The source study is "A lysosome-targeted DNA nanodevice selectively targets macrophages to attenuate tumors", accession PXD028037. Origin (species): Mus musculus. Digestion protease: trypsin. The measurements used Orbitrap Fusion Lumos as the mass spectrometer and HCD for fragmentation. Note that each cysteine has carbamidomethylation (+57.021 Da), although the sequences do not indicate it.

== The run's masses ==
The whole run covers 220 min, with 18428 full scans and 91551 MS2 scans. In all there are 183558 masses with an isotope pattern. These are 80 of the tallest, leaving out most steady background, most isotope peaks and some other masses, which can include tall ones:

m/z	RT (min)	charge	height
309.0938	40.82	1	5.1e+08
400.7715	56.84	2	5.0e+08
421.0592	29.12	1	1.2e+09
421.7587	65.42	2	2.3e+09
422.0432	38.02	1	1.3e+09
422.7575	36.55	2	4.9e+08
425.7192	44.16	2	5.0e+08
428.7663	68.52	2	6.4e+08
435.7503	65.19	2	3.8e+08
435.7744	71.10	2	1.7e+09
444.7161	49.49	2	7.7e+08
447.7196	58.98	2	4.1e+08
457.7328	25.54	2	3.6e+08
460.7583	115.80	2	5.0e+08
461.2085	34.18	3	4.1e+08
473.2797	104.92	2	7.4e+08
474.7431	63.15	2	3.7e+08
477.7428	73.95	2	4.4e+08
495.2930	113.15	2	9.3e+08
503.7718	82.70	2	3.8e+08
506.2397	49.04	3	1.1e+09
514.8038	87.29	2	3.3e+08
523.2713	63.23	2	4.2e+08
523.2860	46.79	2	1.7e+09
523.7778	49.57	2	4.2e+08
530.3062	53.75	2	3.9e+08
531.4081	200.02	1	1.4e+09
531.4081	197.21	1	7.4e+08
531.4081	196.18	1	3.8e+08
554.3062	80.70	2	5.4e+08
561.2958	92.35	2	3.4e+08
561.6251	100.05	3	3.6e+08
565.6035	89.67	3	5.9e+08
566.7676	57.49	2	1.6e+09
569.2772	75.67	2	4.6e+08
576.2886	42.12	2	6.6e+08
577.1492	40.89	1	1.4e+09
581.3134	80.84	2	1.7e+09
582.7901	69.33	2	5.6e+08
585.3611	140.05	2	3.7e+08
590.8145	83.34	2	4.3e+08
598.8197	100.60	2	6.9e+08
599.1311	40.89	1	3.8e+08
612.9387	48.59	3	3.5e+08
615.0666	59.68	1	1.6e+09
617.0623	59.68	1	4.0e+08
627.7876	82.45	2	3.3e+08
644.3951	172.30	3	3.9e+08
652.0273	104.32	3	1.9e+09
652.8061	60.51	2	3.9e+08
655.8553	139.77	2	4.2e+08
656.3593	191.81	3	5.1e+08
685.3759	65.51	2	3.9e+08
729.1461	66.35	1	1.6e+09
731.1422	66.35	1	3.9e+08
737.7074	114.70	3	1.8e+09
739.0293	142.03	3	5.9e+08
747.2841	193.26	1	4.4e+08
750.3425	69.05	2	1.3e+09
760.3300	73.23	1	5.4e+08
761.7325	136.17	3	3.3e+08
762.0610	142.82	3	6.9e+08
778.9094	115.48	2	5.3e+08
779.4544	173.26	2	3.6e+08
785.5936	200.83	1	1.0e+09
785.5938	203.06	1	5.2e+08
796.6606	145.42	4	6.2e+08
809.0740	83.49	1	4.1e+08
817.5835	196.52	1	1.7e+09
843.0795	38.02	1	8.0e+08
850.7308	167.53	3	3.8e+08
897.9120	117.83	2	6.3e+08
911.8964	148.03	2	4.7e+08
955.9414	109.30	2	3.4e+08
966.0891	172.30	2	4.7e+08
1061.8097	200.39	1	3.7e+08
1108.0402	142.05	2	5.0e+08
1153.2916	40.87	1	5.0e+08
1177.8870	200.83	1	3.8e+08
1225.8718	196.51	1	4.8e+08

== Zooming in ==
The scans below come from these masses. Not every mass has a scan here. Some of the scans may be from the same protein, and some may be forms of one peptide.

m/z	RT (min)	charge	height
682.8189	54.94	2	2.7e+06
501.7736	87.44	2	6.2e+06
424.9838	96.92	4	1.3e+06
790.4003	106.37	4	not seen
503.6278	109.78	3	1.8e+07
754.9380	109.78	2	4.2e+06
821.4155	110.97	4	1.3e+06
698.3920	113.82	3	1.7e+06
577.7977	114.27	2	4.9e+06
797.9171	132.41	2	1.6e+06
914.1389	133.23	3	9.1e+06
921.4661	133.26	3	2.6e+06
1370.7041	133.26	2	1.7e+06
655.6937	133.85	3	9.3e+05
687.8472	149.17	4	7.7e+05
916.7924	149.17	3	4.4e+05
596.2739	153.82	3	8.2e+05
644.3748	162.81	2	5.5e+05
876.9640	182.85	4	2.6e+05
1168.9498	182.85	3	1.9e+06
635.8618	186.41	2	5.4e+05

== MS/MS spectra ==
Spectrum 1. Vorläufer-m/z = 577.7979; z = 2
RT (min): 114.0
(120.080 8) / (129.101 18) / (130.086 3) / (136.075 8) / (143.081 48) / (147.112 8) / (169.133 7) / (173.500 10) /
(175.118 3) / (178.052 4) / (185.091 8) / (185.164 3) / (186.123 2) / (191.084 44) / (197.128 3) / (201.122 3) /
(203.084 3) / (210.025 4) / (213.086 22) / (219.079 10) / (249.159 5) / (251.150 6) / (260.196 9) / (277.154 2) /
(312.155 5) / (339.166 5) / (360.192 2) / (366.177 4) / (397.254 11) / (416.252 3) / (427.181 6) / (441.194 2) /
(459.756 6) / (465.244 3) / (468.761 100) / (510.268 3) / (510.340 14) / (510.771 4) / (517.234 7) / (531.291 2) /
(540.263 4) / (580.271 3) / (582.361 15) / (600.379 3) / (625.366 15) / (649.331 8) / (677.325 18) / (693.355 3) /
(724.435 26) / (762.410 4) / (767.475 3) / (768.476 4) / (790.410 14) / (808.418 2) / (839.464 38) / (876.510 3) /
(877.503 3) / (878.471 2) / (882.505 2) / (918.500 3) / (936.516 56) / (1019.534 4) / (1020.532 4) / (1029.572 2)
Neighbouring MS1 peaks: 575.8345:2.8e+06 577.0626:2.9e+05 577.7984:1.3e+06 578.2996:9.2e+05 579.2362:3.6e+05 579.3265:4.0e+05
Fragment matches: {"y1 +K": 147.112, "y2 +I": 260.196, "y3 +H": 397.254, "y4 +L": 510.340, "y5 +D": 625.366, "y6 +V": 724.435, "y7 +D": 839.464, "y8 +P": 936.516, "y8²⁺": 468.761, "b2 +SM": 219.079, "y1-H2O": 129.101, "y1-NH3": 130.086, "y8-H2O": 918.500, "y8-H2O²⁺": 459.756, "a2": 191.084, "internal PD-CO": 185.091, "internal PD": 213.086, "internal LH": 251.150, "internal PDV": 312.155, "internal DLH": 366.177, "internal PDVD": 427.181, "internal VDLH": 465.244, "internal PDVDL": 540.263, "internal PDVDLH": 677.325}
Leading candidate: SMPDVDLHIK
ID confidence: about even, 50%
Next best: SMPDVDLHLK - about even, 50%
Protein: AHNAK nucleoprotein (Ahnak, E9Q616)

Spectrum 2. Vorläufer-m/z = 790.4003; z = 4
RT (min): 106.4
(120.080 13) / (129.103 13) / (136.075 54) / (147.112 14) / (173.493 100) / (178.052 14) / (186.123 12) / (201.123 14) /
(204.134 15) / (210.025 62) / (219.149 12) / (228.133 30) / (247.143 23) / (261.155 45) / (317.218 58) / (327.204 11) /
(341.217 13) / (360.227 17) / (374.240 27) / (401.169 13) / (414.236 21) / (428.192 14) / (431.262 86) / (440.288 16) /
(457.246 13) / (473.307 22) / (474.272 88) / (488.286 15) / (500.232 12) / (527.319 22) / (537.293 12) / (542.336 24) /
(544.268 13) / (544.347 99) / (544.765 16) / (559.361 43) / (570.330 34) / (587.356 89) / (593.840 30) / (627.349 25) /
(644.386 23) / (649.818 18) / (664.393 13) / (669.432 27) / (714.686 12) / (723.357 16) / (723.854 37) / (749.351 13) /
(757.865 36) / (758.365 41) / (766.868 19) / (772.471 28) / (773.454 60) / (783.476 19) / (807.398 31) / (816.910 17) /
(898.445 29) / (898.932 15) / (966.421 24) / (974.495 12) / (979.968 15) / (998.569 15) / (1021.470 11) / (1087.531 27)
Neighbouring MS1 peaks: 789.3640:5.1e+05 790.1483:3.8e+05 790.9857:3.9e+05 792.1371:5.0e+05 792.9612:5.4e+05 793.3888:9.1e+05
Fragment matches: {"y1 +K": 147.112, "y2 +N": 261.155, "y3 +I": 374.240, "y4 +V": 473.307, "y6 +PV": 669.432, "y7 +N": 783.476, "y9 +SQ": 998.569, "b10": 1087.531, "b10²⁺": 544.268, "b12²⁺ +PN": 649.818, "b13²⁺ +F": 723.357, "b14²⁺ +S": 766.868, "y1-H2O": 129.103, "b14-H2O²⁺": 757.865, "b14-NH3²⁺": 758.365, "b15-H2O²⁺": 807.398, "b18-NH3²⁺": 1021.470, "a2": 201.123, "internal VIN": 327.204, "F immonium": 120.080, "Y immonium": 136.075, "b10²⁺ 13C": 544.765, "b13²⁺ 13C": 723.854}
Leading candidate: VEGTHHVNVNPNFSVYYTTSQNPVVINK isolated at M+1
ID confidence: highly likely, 90%
Protein: ATP-dependent RNA helicase DHX58 (Dhx58, Q99J87)

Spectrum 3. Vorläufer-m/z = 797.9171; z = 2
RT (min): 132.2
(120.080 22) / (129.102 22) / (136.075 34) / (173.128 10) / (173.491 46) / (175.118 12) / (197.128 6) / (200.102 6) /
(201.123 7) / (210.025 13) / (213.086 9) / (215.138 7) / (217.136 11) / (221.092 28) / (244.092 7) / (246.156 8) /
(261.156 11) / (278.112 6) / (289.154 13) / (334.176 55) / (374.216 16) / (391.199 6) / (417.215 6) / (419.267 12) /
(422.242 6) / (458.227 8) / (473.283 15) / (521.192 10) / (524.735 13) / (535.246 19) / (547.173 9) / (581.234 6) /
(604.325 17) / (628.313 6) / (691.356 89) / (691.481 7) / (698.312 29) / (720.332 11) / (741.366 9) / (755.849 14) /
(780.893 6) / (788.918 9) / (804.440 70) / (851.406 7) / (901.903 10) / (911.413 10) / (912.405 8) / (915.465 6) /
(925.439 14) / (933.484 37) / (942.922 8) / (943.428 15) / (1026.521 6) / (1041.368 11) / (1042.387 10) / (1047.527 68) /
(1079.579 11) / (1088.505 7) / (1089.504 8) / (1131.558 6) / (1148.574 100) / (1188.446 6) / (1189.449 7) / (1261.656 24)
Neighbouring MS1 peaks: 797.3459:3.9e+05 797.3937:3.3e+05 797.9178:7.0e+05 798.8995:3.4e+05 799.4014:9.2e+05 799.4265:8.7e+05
Fragment matches: {"y1 +R": 175.118, "y2 +A": 246.156, "y3 +Q": 374.216, "y4 +V": 473.283, "y5 +M": 604.325, "y6 +S": 691.356, "y7 +I": 804.440, "y8 +E": 933.484, "y9 +N": 1047.527, "y10 +T": 1148.574, "y11 +L": 1261.656, "b2 +YG": 221.092, "b3 +L": 334.176, "y8-H2O": 915.465, "prec-H2O²⁺": 788.918, "internal IS-CO": 173.128, "internal LT-H2O": 197.128, "internal QA": 200.102, "internal IS": 201.123, "internal LT": 215.138, "internal NE": 244.092, "internal LTNE": 458.227, "Y immonium": 136.075}
Leading candidate: YGLLTNEISMVQAR
ID confidence: almost certain, 99%
Protein: ATP-dependent RNA helicase DHX58 (Dhx58, Q99J87)

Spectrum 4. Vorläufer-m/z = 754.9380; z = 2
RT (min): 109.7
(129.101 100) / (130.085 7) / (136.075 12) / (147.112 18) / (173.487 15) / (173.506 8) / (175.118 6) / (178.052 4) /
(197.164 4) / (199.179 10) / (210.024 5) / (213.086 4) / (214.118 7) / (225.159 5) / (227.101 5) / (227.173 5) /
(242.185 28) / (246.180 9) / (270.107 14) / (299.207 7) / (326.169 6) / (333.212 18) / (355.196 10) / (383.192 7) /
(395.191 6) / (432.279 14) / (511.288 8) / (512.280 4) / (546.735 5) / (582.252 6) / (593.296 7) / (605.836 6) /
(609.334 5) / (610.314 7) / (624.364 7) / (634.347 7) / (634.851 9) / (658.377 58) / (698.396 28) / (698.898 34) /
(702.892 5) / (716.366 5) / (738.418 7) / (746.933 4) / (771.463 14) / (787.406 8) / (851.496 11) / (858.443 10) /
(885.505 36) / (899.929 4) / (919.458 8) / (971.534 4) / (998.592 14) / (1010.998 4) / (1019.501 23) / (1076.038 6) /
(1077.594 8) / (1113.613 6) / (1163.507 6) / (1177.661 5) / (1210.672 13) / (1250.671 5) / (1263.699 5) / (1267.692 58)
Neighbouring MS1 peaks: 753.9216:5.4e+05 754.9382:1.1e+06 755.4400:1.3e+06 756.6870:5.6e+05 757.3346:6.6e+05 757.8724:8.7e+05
Fragment matches: {"y1 +K": 147.112, "y2 +V": 246.180, "y3 +S": 333.212, "y4 +V": 432.279, "y6 +PE": 658.377, "y7 +L": 771.463, "y8 +N": 885.505, "y9 +I": 998.592, "y10 +D": 1113.613, "y11 +P": 1210.672, "y11²⁺": 605.836, "y12 +G": 1267.692, "y12²⁺": 634.347, "y13²⁺ +K": 698.396, "b2 +LK": 242.185, "b3 +G": 299.207, "b5 +PD": 511.288, "b6 +I": 624.364, "b7 +N": 738.418, "b8 +L": 851.496, "b10 +PE": 1077.594, "b12 +VS": 1263.699, "y1-H2O": 129.101, "y1-NH3": 130.085, "y12-NH3": 1250.671, "b2-NH3": 225.159, "internal PD": 213.086, "internal PE": 227.101, "internal GPD": 270.107, "internal PDI": 326.169, "internal GPDI": 383.192, "y12²⁺ 13C": 634.851, "y13²⁺ 13C": 698.898}
Leading candidate: LKGPDINLPEVSVK
ID confidence: almost certain, 99%
Protein: AHNAK nucleoprotein (Ahnak, E9Q616)

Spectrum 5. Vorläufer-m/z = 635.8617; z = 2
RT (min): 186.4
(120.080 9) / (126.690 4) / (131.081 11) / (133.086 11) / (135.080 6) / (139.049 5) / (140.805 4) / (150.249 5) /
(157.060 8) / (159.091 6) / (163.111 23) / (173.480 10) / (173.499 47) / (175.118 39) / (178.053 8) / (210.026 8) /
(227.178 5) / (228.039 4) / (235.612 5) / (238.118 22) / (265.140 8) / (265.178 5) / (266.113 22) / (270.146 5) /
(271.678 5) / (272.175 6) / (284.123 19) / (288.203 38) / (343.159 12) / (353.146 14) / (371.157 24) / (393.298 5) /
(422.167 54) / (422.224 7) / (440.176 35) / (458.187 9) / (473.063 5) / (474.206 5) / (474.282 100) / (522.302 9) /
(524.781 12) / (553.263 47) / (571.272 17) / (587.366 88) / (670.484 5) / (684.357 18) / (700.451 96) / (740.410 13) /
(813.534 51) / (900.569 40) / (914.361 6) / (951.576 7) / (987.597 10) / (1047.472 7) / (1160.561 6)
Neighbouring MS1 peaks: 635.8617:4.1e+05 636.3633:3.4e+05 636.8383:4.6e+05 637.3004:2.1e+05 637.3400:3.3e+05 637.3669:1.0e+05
Fragment matches: {"y1 +R": 175.118, "y2 +L": 288.203, "y3 +W": 474.282, "y4 +L": 587.366, "y5 +L": 700.451, "y6 +L": 813.534, "y7 +S": 900.569, "y8 +S": 987.597, "b3 +[Gln->pyro-Glu]-QTA": 284.123, "b4 +S": 371.157, "b5 +S": 458.187, "b6 +L": 571.272, "b7 +L": 684.357, "b3-H2O": 266.113, "b4-H2O": 353.146, "b5-H2O": 440.176, "b6-H2O": 553.263, "a4": 343.159, "W immonium": 159.091}
Leading candidate: [Gln->pyro-Glu]-QTASSLLLWLR
ID confidence: almost certain, 99%
Protein: ATP-dependent RNA helicase DHX58 (Dhx58, Q99J87)

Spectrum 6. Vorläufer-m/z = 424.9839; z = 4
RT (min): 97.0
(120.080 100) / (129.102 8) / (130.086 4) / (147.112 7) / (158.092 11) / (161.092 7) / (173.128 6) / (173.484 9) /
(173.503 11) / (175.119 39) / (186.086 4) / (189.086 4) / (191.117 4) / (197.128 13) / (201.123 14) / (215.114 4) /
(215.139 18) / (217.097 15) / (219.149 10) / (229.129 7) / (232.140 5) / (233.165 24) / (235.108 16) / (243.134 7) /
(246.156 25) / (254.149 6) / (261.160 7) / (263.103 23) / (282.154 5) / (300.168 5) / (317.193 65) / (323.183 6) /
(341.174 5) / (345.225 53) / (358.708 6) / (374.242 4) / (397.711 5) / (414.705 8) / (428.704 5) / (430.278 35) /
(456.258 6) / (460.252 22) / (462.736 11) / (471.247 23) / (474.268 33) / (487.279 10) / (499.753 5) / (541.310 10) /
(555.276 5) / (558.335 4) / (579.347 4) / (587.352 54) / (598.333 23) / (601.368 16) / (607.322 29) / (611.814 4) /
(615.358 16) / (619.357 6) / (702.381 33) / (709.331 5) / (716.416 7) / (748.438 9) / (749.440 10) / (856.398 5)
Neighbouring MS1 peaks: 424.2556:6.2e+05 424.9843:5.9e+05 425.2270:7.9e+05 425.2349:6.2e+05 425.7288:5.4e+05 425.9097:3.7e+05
Fragment matches: {"y1 +R": 175.119, "y2 +A": 246.156, "y3 +A": 317.193, "y4 +L": 430.278, "y5 +Q": 558.335, "y6 +G": 615.358, "b2 +LF": 261.160, "y1-NH3": 158.092, "y2-NH3": 229.129, "y3-NH3": 300.168, "y5-NH3": 541.310, "y6-NH3": 598.333, "a2": 233.165, "F immonium": 120.080}
Leading candidate: LFDDHKNVLGQLAAR
ID confidence: almost certain, 99%
Protein: ATP-dependent RNA helicase DHX58 (Dhx58, Q99J87)
Probably mixed in: VFNINLK (2+), giving y1 147.112, y3 374.242, b4 474.268, y5 601.368, y6 748.438

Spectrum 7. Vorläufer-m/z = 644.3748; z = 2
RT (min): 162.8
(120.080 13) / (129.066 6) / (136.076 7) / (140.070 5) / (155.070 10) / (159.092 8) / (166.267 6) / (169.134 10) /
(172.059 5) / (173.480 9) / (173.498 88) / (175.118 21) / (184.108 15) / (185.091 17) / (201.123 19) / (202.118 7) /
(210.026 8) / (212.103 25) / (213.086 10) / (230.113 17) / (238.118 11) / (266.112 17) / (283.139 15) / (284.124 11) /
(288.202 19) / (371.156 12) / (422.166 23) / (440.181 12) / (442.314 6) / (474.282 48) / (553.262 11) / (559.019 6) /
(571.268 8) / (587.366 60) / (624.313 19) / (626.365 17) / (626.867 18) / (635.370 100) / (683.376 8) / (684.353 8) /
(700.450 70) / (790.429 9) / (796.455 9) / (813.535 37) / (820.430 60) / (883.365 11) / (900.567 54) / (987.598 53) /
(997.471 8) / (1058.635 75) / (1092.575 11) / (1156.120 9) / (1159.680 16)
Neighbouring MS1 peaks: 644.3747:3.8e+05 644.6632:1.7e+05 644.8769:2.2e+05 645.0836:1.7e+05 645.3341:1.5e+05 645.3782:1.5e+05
Compared with scan 5, this peptide measures about 17.03 Da heavier. Recurring here: scan 5's y1, y2, y3, y4, y5, y6, y7 and y8.
Fragment matches: {"y1 +R": 175.118, "y2 +L": 288.202, "y3 +W": 474.282, "y4 +L": 587.366, "y5 +L": 700.450, "y6 +L": 813.535, "y7 +S": 900.567, "y8 +S": 987.598, "y9 +A": 1058.635, "y10 +T": 1159.680, "b2 +QT": 230.113, "b2-H2O": 212.103, "b2-NH3": 213.086, "b3-H2O": 283.139, "b3-NH3": 284.124, "b4-NH3": 371.156, "b6-NH3": 571.268, "b7-H2O": 683.376, "b7-NH3": 684.353, "b8-H2O": 796.455, "a2": 202.118, "prec-H2O²⁺": 635.370, "internal SL": 201.123, "W immonium": 159.092}
Leading candidate: QTASSLLLWLR
ID confidence: almost certain, 99%
Protein: ATP-dependent RNA helicase DHX58 (Dhx58, Q99J87)

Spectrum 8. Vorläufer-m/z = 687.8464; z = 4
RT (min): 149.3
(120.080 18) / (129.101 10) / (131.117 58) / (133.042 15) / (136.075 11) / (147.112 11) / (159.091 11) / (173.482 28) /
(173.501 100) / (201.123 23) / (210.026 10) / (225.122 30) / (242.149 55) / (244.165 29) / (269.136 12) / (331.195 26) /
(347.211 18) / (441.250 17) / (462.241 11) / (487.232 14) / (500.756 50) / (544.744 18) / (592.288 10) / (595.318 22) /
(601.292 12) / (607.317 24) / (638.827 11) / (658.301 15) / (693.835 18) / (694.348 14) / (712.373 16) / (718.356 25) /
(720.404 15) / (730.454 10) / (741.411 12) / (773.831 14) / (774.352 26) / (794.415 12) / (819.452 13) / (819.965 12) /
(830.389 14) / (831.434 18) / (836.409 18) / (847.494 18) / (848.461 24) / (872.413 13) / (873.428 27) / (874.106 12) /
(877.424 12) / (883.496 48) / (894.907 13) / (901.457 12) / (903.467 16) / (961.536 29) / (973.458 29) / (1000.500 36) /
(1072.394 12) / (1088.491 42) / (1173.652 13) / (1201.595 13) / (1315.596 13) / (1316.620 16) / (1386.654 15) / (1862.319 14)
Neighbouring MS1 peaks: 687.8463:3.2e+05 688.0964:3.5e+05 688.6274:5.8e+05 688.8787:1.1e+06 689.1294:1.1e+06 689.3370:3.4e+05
Fragment matches: {"y1 +K": 147.112, "y2 +P": 244.165, "y3 +S": 331.195, "y4 +M": 462.241, "y6 +HI": 712.373, "y7 +C": 872.413, "y8 +T": 973.458, "y8²⁺": 487.232, "y9 +D": 1088.491, "y9²⁺": 544.744, "y10²⁺ +L": 601.292, "y11 +N": 1315.596, "y11²⁺": 658.301, "y12 +A": 1386.654, "y12²⁺": 693.835, "y13²⁺ +C": 773.831, "y14²⁺ +L": 830.389, "y22³⁺": 836.409, "b2 +LQ": 242.149, "b8": 848.461, "b9 +L": 961.536, "y1-H2O": 129.101, "y10-H2O²⁺": 592.288, "b2-NH3": 225.122, "b7-NH3": 718.356, "b8-NH3": 831.434, "C(cam) immonium": 133.042}
Leading candidate: LQGAIDHILQLCANLDTCHIMSPK
ID confidence: almost certain, 99%
Protein: ATP-dependent RNA helicase DHX58 (Dhx58, Q99J87)

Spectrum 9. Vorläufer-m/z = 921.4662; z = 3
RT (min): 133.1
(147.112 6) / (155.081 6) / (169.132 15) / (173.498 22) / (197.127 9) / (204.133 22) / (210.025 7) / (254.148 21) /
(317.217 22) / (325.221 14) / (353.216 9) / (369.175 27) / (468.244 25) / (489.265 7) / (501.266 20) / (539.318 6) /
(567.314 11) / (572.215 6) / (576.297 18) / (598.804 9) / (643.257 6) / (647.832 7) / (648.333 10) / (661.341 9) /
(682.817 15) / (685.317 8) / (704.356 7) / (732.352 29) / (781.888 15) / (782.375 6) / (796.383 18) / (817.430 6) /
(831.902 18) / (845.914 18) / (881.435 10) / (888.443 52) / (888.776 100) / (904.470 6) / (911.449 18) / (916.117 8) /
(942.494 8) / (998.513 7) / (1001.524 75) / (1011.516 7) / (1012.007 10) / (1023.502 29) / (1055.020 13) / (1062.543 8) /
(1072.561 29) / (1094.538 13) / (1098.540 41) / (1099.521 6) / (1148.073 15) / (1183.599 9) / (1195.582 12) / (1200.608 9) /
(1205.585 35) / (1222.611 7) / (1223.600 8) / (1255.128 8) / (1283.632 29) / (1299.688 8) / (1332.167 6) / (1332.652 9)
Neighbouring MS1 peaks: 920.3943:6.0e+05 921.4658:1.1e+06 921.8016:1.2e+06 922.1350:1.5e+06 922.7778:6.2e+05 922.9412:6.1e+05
Fragment matches: {"y1 +K": 147.112, "y2 +G": 204.133, "y3 +I": 317.217, "y5 +GD": 489.265, "y6 +S": 576.297, "y7 +Q": 704.356, "y9 +SL": 904.470, "y10 +P": 1001.524, "y10²⁺": 501.266, "y11 +A": 1072.561, "y12 +Q": 1200.608, "y13 +V": 1299.688, "y19²⁺": 911.449, "y21²⁺ +SL": 1011.516, "y22²⁺ +S": 1055.020, "y23²⁺ +S": 1098.540, "y24²⁺ +V": 1148.073, "y25²⁺ +D": 1205.585, "y26²⁺ +V": 1255.128, "y27²⁺ +G": 1283.632, "y28²⁺ +P": 1332.167, "y28³⁺": 888.443, "b2 +VP": 197.127, "b3 +G": 254.148, "b4 +V": 353.216, "b5 +D": 468.244, "b6 +V": 567.314, "b11": 998.513, "y12-NH3": 1183.599, "b14-H2O": 1195.582, "a2": 169.132, "a4": 325.221, "a6": 539.318, "internal PG": 155.081, "internal PGVD": 369.175, "y28³⁺ 13C": 888.776}
Leading candidate: VPGVDVSSSLGAGSVEVQAPSLQSGDIGK, carrying a sodium ion in place of a proton (+21.982 Da) at an undetermined site
ID confidence: highly likely, 90%
Protein: AHNAK nucleoprotein (Ahnak, E9Q616)

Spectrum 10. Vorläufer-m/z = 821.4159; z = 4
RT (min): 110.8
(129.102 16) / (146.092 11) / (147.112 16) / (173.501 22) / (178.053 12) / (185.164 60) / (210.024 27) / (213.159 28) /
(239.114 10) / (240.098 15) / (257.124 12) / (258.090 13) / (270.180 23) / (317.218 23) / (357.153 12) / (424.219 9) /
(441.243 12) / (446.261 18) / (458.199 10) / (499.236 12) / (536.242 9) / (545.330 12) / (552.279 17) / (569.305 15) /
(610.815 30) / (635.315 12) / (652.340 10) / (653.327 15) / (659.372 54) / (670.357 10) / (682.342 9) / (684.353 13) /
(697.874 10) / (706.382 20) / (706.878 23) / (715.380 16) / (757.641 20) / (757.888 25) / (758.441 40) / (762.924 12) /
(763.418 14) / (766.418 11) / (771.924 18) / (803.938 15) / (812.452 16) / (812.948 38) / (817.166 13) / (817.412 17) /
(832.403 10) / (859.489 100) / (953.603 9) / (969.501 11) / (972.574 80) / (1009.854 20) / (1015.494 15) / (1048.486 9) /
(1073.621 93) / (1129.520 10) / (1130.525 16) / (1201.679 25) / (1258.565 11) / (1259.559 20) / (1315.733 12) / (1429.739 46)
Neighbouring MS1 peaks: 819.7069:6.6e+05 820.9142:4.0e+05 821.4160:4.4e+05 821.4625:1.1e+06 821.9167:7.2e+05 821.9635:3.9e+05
Fragment matches: {"y1 +K": 147.112, "y7": 832.403, "y19²⁺": 1015.494, "b2 +QQ": 257.124, "y1-H2O": 129.102, "y10-H2O": 1130.525, "b2-H2O": 239.114, "b2-NH3": 240.098, "prec-NH3⁴⁺": 817.166, "prec-NH3⁴⁺ 13C": 817.412}
Leading candidate: QQPCLQTVGIKPQMLIGAGNTSQSTHMTQK
ID confidence: about even, 60%
Protein: ATP-dependent RNA helicase DHX58 (Dhx58, Q99J87), if the peptide is right
Probably mixed in: VLGGNQTLTVNVEGIK (2+), giving b2 213.159, b3 270.180, y3 317.218, b5 441.243, y4 446.261, y5 545.330, b6 569.305, y6 659.372, y7 758.441, y8 859.489, y9 972.574, y10 1073.621, y11 1201.679

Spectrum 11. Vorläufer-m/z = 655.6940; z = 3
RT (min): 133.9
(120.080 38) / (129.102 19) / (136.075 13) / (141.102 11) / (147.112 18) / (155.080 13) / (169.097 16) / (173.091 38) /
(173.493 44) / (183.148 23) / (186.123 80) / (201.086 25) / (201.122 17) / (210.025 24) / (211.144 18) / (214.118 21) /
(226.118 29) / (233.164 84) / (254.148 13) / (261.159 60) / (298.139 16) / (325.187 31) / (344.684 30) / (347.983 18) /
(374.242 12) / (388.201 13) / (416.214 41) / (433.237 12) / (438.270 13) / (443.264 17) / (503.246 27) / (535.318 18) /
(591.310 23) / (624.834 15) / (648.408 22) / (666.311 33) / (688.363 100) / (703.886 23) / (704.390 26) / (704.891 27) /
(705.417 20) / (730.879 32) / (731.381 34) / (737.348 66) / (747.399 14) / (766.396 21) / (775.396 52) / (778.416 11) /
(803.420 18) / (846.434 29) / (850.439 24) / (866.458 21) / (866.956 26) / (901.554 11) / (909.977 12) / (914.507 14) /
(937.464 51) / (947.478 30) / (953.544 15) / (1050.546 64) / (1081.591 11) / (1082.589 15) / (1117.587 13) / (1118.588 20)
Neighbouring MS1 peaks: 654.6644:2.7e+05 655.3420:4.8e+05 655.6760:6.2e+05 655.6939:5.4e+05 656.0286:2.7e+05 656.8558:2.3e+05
Fragment matches: {"y1 +K": 147.112, "y5": 433.237, "y7 +GT": 591.310, "y8 +P": 688.363, "y8²⁺": 344.684, "y9 +S": 775.396, "y9²⁺": 388.201, "y10 +A": 846.434, "y11 +T": 947.478, "y13 +GL": 1117.587, "b2 +AE": 201.086, "b3 +P": 298.139, "y1-H2O": 129.102, "y5-NH3": 416.214, "a2": 173.091, "internal PQV": 325.187, "internal LPQV": 438.270, "internal PLPQVL": 648.408}
Leading candidate: AEPLPQVLGLTASPGTGGATK
ID confidence: almost certain, 99%
Protein: ATP-dependent RNA helicase DHX58 (Dhx58, Q99J87)

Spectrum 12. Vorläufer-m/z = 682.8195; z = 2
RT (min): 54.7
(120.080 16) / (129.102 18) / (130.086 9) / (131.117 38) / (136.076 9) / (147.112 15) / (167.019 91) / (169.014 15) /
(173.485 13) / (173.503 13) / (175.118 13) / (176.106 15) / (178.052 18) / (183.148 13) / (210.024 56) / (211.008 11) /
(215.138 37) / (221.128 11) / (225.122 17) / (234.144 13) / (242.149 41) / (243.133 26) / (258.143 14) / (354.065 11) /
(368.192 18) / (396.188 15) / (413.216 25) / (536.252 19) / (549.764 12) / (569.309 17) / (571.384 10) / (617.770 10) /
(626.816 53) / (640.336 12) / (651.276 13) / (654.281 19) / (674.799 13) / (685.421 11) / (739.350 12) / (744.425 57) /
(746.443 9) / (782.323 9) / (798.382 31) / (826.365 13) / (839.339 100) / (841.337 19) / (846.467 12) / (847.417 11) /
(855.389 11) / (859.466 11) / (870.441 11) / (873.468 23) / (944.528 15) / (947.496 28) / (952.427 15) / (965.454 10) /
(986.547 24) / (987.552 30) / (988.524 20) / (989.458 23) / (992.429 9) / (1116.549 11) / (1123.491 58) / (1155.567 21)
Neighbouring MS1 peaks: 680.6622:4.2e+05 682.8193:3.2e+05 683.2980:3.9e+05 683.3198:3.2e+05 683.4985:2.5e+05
Fragment matches: {"y1 +K": 147.112, "y2 +S": 234.144, "y5 +ACA": 536.252, "y6 +D": 651.276, "y7 +M": 782.323, "y8 +G": 839.339, "y9 +I": 952.427, "y11 +GN": 1123.491, "b2 +LQ": 242.149, "b4 +GN": 413.216, "y1-H2O": 129.102, "y1-NH3": 130.086, "y12-NH3²⁺": 617.770, "b2-NH3": 225.122, "b4-NH3": 396.188}
Leading candidate: LQGNIGMDACASK
ID confidence: almost certain, 99%
Protein: AHNAK nucleoprotein (Ahnak, E9Q616)

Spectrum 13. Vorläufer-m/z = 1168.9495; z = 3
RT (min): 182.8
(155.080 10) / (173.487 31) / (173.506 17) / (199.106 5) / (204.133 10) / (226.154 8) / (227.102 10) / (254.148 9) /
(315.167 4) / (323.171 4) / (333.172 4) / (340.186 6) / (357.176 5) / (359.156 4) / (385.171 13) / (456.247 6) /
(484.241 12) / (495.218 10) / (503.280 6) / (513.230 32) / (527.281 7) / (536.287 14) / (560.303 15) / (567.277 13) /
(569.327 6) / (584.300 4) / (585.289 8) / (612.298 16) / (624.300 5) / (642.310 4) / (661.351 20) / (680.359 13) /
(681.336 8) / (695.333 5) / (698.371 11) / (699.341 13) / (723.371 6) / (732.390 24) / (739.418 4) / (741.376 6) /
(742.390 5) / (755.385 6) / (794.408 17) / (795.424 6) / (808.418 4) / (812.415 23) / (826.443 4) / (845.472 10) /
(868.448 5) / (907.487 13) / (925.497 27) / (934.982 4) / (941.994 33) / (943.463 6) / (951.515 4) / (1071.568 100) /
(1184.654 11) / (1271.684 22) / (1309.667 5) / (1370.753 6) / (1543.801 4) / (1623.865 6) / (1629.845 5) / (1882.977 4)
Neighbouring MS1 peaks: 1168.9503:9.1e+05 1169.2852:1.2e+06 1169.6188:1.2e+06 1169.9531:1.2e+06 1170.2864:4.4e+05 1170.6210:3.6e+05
Fragment matches: {"y2 +GK": 204.133, "y3 +E": 333.172, "y5 +GL": 503.280, "y6 +G": 560.303, "y7 +T": 661.351, "y8 +A": 732.390, "y9 +I": 845.472, "y11 +PE": 1071.568, "y11²⁺": 536.287, "y12 +L": 1184.654, "y13 +S": 1271.684, "y14 +V": 1370.753, "y17 +SGD": 1629.845, "y20 +PGV": 1882.977, "y20²⁺": 941.994, "b4": 357.176, "b6 +GL": 527.281, "b7 +D": 642.310, "b8 +V": 741.376, "b9 +A": 812.415, "b10 +L": 925.497, "b14": 1309.667, "y3-H2O": 315.167, "b7-H2O": 624.300, "b8-H2O": 723.371, "b9-H2O": 794.408, "b10-H2O": 907.487, "internal PG": 155.080, "internal PT": 199.106, "internal PE": 227.102, "internal PGV": 254.148, "internal LPE": 340.186, "internal VSGD": 359.156, "internal PTGE": 385.171, "internal PTGEV": 484.241, "internal PGVSGD": 513.230, "internal PTGEVT": 585.289}
Leading candidate: GEGIGLDVALPTGEVTLPGVSGDVSLPEIATGGLEGK
ID confidence: almost certain, 99%
Protein: AHNAK nucleoprotein (Ahnak, E9Q616)

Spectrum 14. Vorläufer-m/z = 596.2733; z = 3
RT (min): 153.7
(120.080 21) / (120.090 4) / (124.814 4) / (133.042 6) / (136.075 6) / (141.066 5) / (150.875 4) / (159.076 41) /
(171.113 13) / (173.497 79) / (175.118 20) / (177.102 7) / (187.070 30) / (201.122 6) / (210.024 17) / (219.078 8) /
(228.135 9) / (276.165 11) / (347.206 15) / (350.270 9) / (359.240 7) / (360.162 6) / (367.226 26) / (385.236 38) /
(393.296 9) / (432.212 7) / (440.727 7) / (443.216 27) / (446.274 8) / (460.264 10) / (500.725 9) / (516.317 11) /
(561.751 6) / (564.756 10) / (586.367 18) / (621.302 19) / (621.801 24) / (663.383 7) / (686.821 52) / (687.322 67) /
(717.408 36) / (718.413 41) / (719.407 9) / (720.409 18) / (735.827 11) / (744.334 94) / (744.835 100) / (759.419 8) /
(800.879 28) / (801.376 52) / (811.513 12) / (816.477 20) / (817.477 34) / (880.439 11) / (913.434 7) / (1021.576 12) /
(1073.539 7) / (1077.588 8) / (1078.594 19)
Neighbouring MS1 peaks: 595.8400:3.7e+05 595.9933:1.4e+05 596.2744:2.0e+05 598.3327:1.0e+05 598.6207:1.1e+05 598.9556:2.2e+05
Fragment matches: {"y1 +R": 175.118, "y3 +RE": 460.264, "y6²⁺ +FYD": 443.216, "y7²⁺ +D": 500.725, "y8²⁺ +Q": 564.756, "y9²⁺ +L": 621.302, "y10²⁺ +M": 686.821, "y11²⁺ +D": 744.334, "y12²⁺ +L": 800.879, "b2 +DA": 187.070, "y11-NH3²⁺": 735.827, "a2": 159.076, "internal LDM": 360.162, "F immonium": 120.080, "Y immonium": 136.075, "y9²⁺ 13C": 621.801, "y10²⁺ 13C": 687.322, "y11²⁺ 13C": 744.835, "y12²⁺ 13C": 801.376}
Leading candidate: DALDMLQDFYDRER
ID confidence: almost certain, 99%
Protein: ATP-dependent RNA helicase DHX58 (Dhx58, Q99J87)

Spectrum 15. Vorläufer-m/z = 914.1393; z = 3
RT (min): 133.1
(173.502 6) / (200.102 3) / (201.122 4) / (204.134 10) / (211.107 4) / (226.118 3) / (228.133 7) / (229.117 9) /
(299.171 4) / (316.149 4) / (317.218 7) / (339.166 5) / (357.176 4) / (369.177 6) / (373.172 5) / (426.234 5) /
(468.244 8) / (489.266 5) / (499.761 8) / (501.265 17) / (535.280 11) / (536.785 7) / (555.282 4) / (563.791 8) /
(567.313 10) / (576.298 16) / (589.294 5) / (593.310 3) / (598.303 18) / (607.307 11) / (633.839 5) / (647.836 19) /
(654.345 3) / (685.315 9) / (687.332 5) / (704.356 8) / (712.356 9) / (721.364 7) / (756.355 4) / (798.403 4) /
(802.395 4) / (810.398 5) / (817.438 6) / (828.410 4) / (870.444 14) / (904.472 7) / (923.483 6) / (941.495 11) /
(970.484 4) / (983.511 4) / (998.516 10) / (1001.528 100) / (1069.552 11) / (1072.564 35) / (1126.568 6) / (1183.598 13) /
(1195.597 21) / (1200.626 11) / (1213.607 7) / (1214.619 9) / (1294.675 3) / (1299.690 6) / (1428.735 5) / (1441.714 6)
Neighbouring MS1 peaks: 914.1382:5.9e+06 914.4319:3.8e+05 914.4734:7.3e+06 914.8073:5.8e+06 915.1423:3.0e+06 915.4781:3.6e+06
Compared with scan 9, the neutral mass is about 21.98 Da lighter. Shared peaks include that scan's y6, y7, y9, y10, y10²⁺, y11, y12 and y13.
Fragment matches: {"y2 +GK": 204.134, "y3 +I": 317.218, "y5 +GD": 489.266, "y6 +S": 576.298, "y7 +Q": 704.356, "y8 +L": 817.438, "y9 +S": 904.472, "y10 +P": 1001.528, "y10²⁺": 501.265, "y11 +A": 1072.564, "y11²⁺": 536.785, "y12 +Q": 1200.626, "y13 +V": 1299.690, "y14 +E": 1428.735, "b5": 468.244, "b6 +V": 567.313, "b7 +S": 654.345, "b9 +SS": 828.410, "b10 +L": 941.495, "b11 +G": 998.516, "b12 +A": 1069.552, "b13 +G": 1126.568, "b14 +S": 1213.607, "b16 +VE": 1441.714, "y7-NH3": 687.332, "y10-H2O": 983.511, "y12-NH3": 1183.598, "b9-H2O": 810.398, "b10-H2O": 923.483, "b14-H2O": 1195.597, "internal QA": 200.102, "internal SL": 201.122, "internal VE-H2O": 211.107, "internal VQ": 228.133, "internal VE": 229.117, "internal VQA": 299.171, "internal SVE": 316.149, "internal EVQ-H2O": 339.166, "internal EVQ": 357.176, "internal PGVD": 369.177, "internal GSVE": 373.172, "internal PSLQ": 426.234, "b14 13C": 1214.619}
Leading candidate: VPGVDVSSSLGAGSVEVQAPSLQSGDIGK
ID confidence: highly likely, 90%
Next best: PVGVDVSSSLGAGSVEVQAPSLQSGDIGK - less likely, 5%
Protein: AHNAK nucleoprotein (Ahnak, E9Q616)

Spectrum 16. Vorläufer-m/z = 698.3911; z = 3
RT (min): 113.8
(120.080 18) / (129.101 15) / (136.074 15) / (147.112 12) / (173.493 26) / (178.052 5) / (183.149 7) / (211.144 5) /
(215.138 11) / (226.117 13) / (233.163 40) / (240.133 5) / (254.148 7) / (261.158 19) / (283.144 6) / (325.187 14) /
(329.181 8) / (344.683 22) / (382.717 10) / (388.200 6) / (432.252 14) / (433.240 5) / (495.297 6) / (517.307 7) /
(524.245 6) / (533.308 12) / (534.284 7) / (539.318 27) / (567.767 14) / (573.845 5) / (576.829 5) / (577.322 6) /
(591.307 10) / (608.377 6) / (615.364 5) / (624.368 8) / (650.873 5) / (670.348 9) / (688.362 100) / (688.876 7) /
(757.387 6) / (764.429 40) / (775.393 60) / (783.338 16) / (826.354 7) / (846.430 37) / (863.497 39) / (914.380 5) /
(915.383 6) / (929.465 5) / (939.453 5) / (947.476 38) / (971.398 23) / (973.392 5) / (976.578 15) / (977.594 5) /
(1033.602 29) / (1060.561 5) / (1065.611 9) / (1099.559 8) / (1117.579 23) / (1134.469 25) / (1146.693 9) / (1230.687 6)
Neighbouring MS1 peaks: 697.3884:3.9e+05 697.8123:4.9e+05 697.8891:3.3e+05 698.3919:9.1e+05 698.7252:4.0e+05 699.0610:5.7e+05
Relative to scan 11, the neutral mass is about 128.09 Da heavier. Recurring here: that scan's y7, y8, y8²⁺, y9, y9²⁺, y10, y11 and y13. Moved by the same mass: scan 11's b2 to 329.181 (b3 here).
Fragment matches: {"y1 +K": 147.112, "y5": 433.240, "y6 +T": 534.284, "y7 +G": 591.307, "y8 +P": 688.362, "y8²⁺": 344.683, "y9 +S": 775.393, "y9²⁺": 388.200, "y10 +A": 846.430, "y11 +T": 947.476, "y12 +L": 1060.561, "y13 +G": 1117.579, "b3 +KAE": 329.181, "b5 +PL": 539.318, "b7 +PQ": 764.429, "b7²⁺": 382.717, "b8 +V": 863.497, "b8²⁺": 432.252, "b9 +L": 976.578, "b10 +G": 1033.602, "b10²⁺": 517.307, "b11 +L": 1146.693, "b11²⁺": 573.845, "b12²⁺ +T": 624.368, "y1-H2O": 129.101, "y8-H2O": 670.348, "y9-H2O": 757.387, "y11-H2O": 929.465, "b5-H2O²⁺": 261.158, "b12-H2O²⁺": 615.364, "internal PL-CO": 183.149, "internal PL": 211.144, "internal LT": 215.138, "internal PQ": 226.117, "internal PQV": 325.187, "internal PQVLGL": 608.377}
Leading candidate: KAEPLPQVLGLTASPGTGGATK
ID confidence: almost certain, 99%
Protein: ATP-dependent RNA helicase DHX58 (Dhx58, Q99J87)

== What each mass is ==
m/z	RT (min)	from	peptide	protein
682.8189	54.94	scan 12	LQGNIGMDACASK	Ahnak
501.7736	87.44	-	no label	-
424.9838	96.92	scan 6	LFDDHKNVLGQLAAR	Dhx58
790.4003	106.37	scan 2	VEGTHHVNVNPNFSVYYTTSQNPVVINK isolated at M+1	Dhx58
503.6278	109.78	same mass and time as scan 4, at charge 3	LKGPDINLPEVSVK	Ahnak
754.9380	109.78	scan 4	LKGPDINLPEVSVK	Ahnak
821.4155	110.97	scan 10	QQPCLQTVGIKPQMLIGAGNTSQSTHMTQK (uncertain)	Dhx58, if the peptide is right
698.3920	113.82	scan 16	KAEPLPQVLGLTASPGTGGATK	Dhx58
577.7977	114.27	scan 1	SMPDVDLHIK (I or L uncertain)	Ahnak
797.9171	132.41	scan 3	YGLLTNEISMVQAR	Dhx58
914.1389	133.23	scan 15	VPGVDVSSSLGAGSVEVQAPSLQSGDIGK	Ahnak
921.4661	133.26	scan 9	VPGVDVSSSLGAGSVEVQAPSLQSGDIGK + a sodium ion in place of a proton (+21.982 Da) (site open)	Ahnak
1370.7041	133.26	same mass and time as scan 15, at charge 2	VPGVDVSSSLGAGSVEVQAPSLQSGDIGK	Ahnak
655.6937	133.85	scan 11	AEPLPQVLGLTASPGTGGATK	Dhx58
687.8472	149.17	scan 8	LQGAIDHILQLCANLDTCHIMSPK	Dhx58
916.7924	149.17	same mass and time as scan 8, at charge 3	LQGAIDHILQLCANLDTCHIMSPK	Dhx58
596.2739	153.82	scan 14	DALDMLQDFYDRER	Dhx58
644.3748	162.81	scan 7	QTASSLLLWLR	Dhx58
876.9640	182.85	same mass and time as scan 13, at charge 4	GEGIGLDVALPTGEVTLPGVSGDVSLPEIATGGLEGK	Ahnak
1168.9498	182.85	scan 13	GEGIGLDVALPTGEVTLPGVSGDVSLPEIATGGLEGK	Ahnak
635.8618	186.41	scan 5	[Gln->pyro-Glu]-QTASSLLLWLR	Dhx58

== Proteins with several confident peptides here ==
- Scans 1, 4, 9, 12, 13 and 15: 5 peptides of AHNAK nucleoprotein (Ahnak, E9Q616). These scans cover residues 277-305, 397-409, 452-488, 681-694 and 699-708 of its 5656 residues.
- Scans 2, 3, 5, 6, 7, 8, 11, 14 and 16: 8 peptides of ATP-dependent RNA helicase DHX58 (Dhx58, Q99J87). These scans cover residues 156-201, 301-314, 330-344, 378-388, 456-469 and 572-599 of its 678 residues. Scan 10 may belong here too.